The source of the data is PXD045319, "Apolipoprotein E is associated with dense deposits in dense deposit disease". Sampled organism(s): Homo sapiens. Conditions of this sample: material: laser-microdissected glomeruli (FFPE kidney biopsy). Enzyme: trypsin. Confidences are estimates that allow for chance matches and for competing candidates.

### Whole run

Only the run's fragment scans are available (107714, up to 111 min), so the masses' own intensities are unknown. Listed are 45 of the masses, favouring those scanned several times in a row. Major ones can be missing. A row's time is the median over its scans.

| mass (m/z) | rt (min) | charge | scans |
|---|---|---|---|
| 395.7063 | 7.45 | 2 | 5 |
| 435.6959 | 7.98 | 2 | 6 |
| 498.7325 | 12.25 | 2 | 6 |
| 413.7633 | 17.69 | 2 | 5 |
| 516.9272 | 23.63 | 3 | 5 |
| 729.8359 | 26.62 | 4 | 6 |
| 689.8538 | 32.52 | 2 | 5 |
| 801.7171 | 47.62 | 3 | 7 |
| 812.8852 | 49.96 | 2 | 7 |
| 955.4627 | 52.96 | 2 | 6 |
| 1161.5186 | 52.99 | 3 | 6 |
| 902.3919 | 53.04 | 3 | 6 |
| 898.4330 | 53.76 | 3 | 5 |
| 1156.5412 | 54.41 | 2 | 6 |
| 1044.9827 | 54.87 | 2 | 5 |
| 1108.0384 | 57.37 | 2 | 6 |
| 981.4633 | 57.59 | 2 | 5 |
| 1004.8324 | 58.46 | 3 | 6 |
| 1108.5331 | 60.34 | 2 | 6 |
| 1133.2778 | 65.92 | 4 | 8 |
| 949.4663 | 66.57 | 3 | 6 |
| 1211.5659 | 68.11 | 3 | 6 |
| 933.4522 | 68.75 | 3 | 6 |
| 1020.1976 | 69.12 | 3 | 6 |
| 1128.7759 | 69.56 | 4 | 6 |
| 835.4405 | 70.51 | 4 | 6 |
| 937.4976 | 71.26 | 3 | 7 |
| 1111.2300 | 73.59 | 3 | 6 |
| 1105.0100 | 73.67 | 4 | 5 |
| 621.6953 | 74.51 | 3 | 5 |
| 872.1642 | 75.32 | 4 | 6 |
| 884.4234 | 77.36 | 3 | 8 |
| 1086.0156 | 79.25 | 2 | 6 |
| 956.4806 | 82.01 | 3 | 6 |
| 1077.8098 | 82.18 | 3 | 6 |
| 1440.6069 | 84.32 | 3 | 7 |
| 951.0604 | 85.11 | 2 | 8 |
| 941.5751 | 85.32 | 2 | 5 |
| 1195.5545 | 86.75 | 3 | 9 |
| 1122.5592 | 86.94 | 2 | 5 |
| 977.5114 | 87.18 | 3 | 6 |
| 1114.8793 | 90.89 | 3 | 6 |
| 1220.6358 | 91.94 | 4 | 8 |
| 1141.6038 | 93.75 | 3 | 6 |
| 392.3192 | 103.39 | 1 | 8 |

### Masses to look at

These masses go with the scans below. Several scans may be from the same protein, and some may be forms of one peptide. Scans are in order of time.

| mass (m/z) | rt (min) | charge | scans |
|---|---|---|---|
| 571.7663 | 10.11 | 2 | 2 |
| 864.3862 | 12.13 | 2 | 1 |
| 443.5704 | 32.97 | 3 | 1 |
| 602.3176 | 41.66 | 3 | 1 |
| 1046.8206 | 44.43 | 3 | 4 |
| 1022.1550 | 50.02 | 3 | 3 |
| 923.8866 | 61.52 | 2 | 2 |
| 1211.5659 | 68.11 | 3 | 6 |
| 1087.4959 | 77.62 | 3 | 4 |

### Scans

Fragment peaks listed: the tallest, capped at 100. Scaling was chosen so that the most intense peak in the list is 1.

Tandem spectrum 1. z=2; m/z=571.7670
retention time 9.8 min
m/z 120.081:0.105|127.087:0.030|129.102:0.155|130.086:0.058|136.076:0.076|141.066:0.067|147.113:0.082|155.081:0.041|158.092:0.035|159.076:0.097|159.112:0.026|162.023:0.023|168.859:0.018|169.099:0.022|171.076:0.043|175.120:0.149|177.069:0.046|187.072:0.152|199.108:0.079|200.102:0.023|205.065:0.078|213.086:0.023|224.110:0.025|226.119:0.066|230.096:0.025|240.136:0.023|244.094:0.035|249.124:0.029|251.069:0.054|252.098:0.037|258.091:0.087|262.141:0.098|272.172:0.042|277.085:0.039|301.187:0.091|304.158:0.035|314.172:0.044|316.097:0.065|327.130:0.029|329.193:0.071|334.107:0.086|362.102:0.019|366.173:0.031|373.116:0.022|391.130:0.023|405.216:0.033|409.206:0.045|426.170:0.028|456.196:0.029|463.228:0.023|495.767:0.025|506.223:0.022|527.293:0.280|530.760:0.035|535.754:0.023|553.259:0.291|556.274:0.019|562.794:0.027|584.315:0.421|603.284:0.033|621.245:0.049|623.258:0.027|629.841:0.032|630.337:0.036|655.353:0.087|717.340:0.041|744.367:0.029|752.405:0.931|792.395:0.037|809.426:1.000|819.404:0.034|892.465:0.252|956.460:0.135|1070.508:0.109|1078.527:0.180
Shortlist:
#1 GEM(ox)GPAGPTGPR: 99%
From: Collagen alpha-1(IV) chain (COL4A1, P02462)
Explained peaks: 175.120 y(1), 272.172 y(2), 329.193 y(3), 527.293 y(5), 584.315 y(6), 655.353 y(7), 752.405 y(8), 809.426 y(9), 405.216 y(9)(2+), 956.460 y(10), 187.072 b(2), 334.107 b(3), 391.130 b(4), 158.092 y(1)-NH3, 792.395 y(9)-NH3, 892.465 y(10)-CH4SO, 316.097 b(3)-H2O, 327.130 b(4)-CH4SO, 373.116 b(4)-H2O, 159.076 a(2), 127.087 internal GP-CO, 155.081 internal GP, 169.099 internal PA, 177.069 internal M(ox)G-CO, 199.108 internal PT, 205.065 internal M(ox)G, 226.119 internal GPA, 277.085 internal EM(ox)

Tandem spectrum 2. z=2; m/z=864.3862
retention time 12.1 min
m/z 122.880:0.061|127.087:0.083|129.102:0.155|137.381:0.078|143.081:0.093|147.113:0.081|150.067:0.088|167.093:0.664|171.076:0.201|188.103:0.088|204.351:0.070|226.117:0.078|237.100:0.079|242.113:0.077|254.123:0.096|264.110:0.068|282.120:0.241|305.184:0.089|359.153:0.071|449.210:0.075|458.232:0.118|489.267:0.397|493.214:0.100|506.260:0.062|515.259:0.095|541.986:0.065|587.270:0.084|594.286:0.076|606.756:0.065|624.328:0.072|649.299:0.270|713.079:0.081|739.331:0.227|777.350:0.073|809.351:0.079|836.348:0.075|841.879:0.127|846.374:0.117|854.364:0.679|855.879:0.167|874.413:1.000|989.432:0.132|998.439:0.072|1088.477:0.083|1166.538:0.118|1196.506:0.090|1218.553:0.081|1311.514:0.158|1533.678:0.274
Shortlist:
#1 (cam)-HSQTIDDPQC(cam)PSGTK: 45%
#2 H(cam)SQTIDDPQC(cam)PSGTK: 40%
From: Collagen alpha-1(IV) chain (COL4A1, P02462)
Explained peaks for the first candidate: 147.113 y(1), 305.184 y(3), 489.267 y(5), 649.299 y(6), 777.350 y(7), 874.413 y(8), 989.432 y(9), 1533.678 y(14), 282.120 b(2), 739.331 b(6), 854.364 b(7), 129.102 y(1)-H2O, 264.110 b(2)-H2O, 493.214 b(4)-H2O, 836.348 b(7)-H2O, 167.093 a(1), 254.123 a(2), 855.879 precursor-NH3(2+), 226.117 internal PQ, 242.113 internal PSG

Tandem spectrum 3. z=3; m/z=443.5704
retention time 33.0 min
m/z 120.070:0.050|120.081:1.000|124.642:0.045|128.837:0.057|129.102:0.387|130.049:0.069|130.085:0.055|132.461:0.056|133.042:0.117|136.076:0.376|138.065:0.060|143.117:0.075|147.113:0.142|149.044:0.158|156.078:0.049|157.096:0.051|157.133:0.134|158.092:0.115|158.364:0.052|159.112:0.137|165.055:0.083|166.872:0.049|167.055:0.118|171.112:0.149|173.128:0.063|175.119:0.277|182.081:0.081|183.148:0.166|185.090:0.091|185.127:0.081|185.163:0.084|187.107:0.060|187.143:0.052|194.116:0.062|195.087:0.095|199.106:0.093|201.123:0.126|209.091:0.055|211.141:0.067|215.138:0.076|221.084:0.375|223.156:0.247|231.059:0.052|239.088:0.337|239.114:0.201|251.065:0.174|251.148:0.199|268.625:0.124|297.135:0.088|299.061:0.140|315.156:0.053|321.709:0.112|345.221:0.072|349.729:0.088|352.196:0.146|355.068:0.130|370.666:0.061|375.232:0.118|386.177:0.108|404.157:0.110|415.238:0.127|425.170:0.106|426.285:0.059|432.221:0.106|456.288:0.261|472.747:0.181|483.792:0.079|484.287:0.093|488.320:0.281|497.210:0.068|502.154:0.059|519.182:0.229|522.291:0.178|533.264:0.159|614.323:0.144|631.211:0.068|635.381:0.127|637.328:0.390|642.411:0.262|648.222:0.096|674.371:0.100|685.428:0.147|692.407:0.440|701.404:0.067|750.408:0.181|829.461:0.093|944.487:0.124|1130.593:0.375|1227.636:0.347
Shortlist:
#1 TPSVDHGFLVTR: 99%
From: Collagen alpha-1(IV) chain (COL4A1, P02462)
Explained peaks: 175.119 y(1), 375.232 y(3), 488.320 y(4), 635.381 y(5), 692.407 y(6), 829.461 y(7), 415.238 y(7)(2+), 944.487 y(8), 472.747 y(8)(2+), 1130.593 y(10), 1227.636 y(11), 614.323 y(11)(2+), 199.106 b(2), 158.092 y(1)-NH3, 171.112 a(2), 120.081 imm F

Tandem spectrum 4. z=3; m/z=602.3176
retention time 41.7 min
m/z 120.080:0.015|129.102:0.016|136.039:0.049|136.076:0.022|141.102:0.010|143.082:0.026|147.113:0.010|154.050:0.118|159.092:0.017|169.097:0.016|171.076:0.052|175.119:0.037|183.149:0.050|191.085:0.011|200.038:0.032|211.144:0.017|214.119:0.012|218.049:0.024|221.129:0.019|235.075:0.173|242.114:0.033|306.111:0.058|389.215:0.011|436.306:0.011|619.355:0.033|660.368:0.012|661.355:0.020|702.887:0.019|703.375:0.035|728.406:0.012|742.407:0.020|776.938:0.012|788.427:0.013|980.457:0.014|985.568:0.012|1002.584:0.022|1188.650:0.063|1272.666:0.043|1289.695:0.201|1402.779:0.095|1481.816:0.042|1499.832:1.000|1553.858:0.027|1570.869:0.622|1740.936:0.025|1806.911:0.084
Shortlist:
#1 SM(ox)APITGENIRPFISR: 99%
From: Collagen alpha-1(IV) chain (COL4A1, P02462)
Explained peaks: 175.119 y(1), 619.355 y(5), 1002.584 y(8), 1188.650 y(10), 1289.695 y(11), 1402.779 y(12), 1499.832 y(13), 1570.869 y(14), 235.075 b(2), 306.111 b(3), 1272.666 y(11)-NH3, 1481.816 y(13)-H2O, 776.938 y(14)-H2O(2+), 171.076 b(2)-CH4SO, 242.114 b(3)-CH4SO, 141.102 internal AP-CO, 169.097 internal AP, 183.149 internal PI-CO, 211.144 internal PI, 120.080 imm F

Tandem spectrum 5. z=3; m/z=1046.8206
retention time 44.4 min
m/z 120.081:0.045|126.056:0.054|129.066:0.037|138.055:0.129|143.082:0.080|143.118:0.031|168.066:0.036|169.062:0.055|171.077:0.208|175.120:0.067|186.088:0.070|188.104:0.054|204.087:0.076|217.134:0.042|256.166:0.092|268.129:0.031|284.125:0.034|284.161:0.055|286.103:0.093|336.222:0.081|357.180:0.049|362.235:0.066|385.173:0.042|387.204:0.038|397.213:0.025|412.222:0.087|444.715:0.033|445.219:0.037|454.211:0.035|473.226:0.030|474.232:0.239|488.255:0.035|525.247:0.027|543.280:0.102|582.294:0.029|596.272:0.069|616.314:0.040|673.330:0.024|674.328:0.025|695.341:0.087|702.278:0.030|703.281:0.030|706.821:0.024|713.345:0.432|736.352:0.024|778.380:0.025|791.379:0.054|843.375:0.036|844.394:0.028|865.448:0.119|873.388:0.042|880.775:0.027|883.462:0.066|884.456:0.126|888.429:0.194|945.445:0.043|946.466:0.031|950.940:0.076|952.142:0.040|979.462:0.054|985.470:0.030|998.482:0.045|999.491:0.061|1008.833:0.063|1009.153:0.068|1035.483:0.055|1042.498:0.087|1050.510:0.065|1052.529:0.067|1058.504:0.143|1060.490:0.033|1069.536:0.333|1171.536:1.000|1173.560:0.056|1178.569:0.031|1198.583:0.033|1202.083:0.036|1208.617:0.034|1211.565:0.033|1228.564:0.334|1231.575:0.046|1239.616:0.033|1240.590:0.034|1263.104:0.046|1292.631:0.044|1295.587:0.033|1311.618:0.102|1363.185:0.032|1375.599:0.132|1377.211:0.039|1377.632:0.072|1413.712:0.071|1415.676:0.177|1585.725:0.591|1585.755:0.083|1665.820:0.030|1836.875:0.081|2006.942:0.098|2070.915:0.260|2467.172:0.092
Shortlist:
#1 AANPYVTPNNRYGYQNGASYTWQFEAR: 90%
From: Teashirt homolog 1 (TSHZ1, Q6ZSZ6)
Explained peaks: 175.120 y(1), 188.104 y(3)(2+), 1211.565 y(20)(2+), 1311.618 y(22)(2+), 143.082 b(2), 616.314 b(6), 1042.498 b(10), 791.379 b(14)(2+), 1240.590 y(10)-H2O, 706.821 y(12)-NH3(2+), 120.081 imm F

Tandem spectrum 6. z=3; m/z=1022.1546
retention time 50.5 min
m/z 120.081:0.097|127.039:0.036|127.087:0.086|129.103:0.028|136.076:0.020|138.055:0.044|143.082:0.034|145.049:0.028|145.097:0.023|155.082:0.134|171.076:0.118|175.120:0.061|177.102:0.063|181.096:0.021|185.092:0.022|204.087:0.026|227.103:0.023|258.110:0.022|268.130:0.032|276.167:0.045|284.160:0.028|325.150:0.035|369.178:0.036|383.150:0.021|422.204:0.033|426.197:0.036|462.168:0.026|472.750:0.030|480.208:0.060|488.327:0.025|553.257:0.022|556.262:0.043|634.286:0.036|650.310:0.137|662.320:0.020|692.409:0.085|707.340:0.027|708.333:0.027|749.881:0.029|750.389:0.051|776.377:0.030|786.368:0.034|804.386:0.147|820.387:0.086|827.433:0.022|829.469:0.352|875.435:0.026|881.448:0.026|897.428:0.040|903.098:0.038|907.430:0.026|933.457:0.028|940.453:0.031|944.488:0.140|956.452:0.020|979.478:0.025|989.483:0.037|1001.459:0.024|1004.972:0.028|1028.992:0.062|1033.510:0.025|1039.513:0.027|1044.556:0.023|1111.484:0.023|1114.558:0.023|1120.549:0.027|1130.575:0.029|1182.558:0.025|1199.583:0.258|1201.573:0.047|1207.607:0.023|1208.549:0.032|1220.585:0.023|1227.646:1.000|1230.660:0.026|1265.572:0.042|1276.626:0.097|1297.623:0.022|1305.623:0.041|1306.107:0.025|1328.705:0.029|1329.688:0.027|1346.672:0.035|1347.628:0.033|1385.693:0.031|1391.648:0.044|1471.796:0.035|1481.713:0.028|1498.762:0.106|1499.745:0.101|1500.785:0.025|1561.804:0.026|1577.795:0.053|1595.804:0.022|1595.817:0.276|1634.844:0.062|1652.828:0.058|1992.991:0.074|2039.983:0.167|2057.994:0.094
Shortlist:
#1 GFP(ox)GPPGPDGLP(ox)GSM(ox)GPP(ox)GTPSVDHGFLVTR: 35%
#2 GFPGPP(ox)GPDGLP(ox)GSM(ox)GPP(ox)GTPSVDHGFLVTR: 35%
From: Collagen alpha-1(IV) chain (COL4A1, P02462), if the peptide is right
Explained peaks for the first candidate: 175.120 y(1), 276.167 y(2), 488.327 y(4), 692.409 y(6), 829.469 y(7), 944.488 y(8), 472.750 y(8)(2+), 1130.575 y(10), 1227.646 y(11), 1328.705 y(12), 1385.693 y(13), 1498.762 y(14), 749.881 y(14)(2+), 1595.817 y(15), 1652.828 y(16), 1028.992 y(20)(2+), 1265.572 b(14), 1481.713 y(14)-NH3, 1577.795 y(15)-H2O, 1634.844 y(16)-H2O, 2039.983 y(20)-NH3, 177.102 a(2), 127.087 internal GP-CO, 143.082 internal P(ox)G-CO, 155.082 internal GP, 171.076 internal P(ox)G, 185.092 internal PS, 258.110 internal P(ox)GS, 268.130 internal P(ox)GP, 284.160 internal GLP(ox), 325.150 internal GPP(ox)G, 369.178 internal PP(ox)GT, 422.204 internal P(ox)GPPG, 462.168 internal P(ox)GSM(ox)G, 553.257 internal PDGLP(ox)G, 120.081 imm F, 750.389 y(14)(2+) 13C

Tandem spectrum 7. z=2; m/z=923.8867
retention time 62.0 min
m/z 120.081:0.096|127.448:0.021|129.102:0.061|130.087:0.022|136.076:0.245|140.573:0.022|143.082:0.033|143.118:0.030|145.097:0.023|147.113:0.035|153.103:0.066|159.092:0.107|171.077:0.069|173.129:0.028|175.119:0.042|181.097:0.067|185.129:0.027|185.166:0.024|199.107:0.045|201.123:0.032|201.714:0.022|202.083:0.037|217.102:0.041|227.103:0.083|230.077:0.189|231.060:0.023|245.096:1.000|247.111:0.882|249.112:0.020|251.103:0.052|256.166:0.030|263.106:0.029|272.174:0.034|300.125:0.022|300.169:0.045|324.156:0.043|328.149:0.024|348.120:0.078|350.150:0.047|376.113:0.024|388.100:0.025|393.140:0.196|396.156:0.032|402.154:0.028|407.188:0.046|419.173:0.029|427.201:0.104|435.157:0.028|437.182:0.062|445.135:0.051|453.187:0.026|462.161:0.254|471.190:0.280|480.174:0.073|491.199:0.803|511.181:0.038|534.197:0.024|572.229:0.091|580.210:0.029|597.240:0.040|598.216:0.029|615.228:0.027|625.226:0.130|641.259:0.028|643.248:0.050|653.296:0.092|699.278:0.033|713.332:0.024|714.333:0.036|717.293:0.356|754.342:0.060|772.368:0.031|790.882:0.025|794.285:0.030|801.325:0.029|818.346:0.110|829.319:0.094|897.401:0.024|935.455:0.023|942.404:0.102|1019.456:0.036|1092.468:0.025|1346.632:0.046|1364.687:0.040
Shortlist:
#1 NDYSYWLSTPEPM(ox)PM: 70%
#2 NDYSYWLSTPEP(ox)MPM: 25%
From: Collagen alpha-1(IV) chain (COL4A1, P02462) (or a close relative)
Explained peaks for the first candidate: 247.111 y(2), 491.199 y(4), 717.293 y(6), 818.346 y(7), 230.077 b(2), 393.140 b(3), 480.174 b(4), 643.248 b(5), 829.319 b(6), 942.404 b(7), 427.201 y(4)-CH4SO, 653.296 y(6)-CH4SO, 699.278 y(6)-H2O, 754.342 y(7)-CH4SO, 376.113 b(3)-NH3, 462.161 b(4)-H2O, 625.226 b(5)-H2O, 202.083 a(2), 801.325 a(6), 173.129 internal LS-CO, 181.097 internal TP-H2O, 199.107 internal TP, 201.123 internal LS, 217.102 internal PM(ox)-CO, 227.103 internal PE, 245.096 internal PM(ox), 251.103 internal YS, 324.156 internal PEP, 328.149 internal TPE, 350.150 internal YW, 419.173 internal SYW-H2O, 437.182 internal SYW, 471.190 internal PEPM(ox), 136.076 imm Y, 159.092 imm W

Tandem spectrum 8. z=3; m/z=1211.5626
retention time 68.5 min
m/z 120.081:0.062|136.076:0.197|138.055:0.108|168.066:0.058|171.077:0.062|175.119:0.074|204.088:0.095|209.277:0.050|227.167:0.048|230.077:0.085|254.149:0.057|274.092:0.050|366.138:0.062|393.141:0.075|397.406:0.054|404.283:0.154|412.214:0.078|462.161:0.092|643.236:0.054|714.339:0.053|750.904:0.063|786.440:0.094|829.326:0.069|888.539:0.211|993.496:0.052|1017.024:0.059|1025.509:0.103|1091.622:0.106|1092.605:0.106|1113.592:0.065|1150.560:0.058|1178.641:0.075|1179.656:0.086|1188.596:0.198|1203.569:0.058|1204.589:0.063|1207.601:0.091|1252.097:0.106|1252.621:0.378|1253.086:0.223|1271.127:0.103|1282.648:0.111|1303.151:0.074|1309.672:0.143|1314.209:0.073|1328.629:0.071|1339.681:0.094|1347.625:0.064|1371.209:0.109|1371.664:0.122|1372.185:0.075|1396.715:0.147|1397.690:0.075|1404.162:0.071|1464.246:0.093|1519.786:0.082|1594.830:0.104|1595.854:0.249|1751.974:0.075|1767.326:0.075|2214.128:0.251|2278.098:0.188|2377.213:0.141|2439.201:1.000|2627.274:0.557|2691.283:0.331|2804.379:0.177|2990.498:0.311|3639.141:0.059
Shortlist: no reliable match

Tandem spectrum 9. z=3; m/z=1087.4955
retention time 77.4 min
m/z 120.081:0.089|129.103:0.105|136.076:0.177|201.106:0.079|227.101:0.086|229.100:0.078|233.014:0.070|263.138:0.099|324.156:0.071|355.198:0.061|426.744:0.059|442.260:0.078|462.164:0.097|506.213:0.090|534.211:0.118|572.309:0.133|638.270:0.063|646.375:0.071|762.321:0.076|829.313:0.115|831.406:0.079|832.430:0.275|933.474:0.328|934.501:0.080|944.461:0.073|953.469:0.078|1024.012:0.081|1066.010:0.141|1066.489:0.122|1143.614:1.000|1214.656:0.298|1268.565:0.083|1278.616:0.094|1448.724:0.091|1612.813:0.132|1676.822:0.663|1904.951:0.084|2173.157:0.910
Shortlist:
#1 NDYSYWLSTPEPMPMSM(ox)APITGENIRPF: 75%
#2 NDYSYWLSTPEPMPM(ox)SMAPITGENIRPF: 5%
#3 NDYSYWLSTPEPMP(ox)MSMAPITGENIRPF: 5%
From: Collagen alpha-1(IV) chain (COL4A1, P02462)
Explained peaks for the first candidate: 263.138 y(2), 646.375 y(5), 832.430 y(7), 933.474 y(8), 1143.614 y(10), 572.309 y(10)(2+), 1214.656 y(11), 1448.724 y(13), 1676.822 y(15), 1066.010 y(19)(2+), 829.313 b(6), 1612.813 y(15)-CH4SO, 944.461 y(17)-NH3(2+), 462.164 b(4)-H2O, 201.106 internal PM-CO, 227.101 internal PE, 229.100 internal PM, 324.156 internal PEP, 120.081 imm F, 136.076 imm Y

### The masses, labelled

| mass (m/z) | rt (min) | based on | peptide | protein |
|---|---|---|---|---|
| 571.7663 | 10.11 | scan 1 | GEM(ox)GPAGPTGPR | COL4A1 |
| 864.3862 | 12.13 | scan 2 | (cam)-HSQTIDDPQC(cam)PSGTK (site uncertain) | COL4A1 |
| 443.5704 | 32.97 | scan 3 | TPSVDHGFLVTR | COL4A1 |
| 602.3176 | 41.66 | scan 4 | SM(ox)APITGENIRPFISR | COL4A1 |
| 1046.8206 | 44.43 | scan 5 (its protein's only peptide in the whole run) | AANPYVTPNNRYGYQNGASYTWQFEAR | TSHZ1 (rests on one peptide) |
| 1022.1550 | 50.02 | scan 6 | GFP(ox)GPPGPDGLP(ox)GSM(ox)GPP(ox)GTPSVDHGFLVTR (only a guess) | COL4A1, if the peptide is right |
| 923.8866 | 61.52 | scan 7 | NDYSYWLSTPEPM(ox)PM (site uncertain) | COL4A1 (or a close relative) |
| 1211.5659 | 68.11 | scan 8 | not assigned | - |
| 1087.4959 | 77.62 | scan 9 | NDYSYWLSTPEPMPMSM(ox)APITGENIRPF (site uncertain) | COL4A1 |

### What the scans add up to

- Scans 1, 2, 3, 4, 7 and 9: 6 peptides of Collagen alpha-1(IV) chain (COL4A1, P02462). These scans cover residues 1408-1419, 1439-1465 and 1517-1547 of its 1669 residues. 1 of the peptides could also come from a close relative. Scan 6 may belong here too.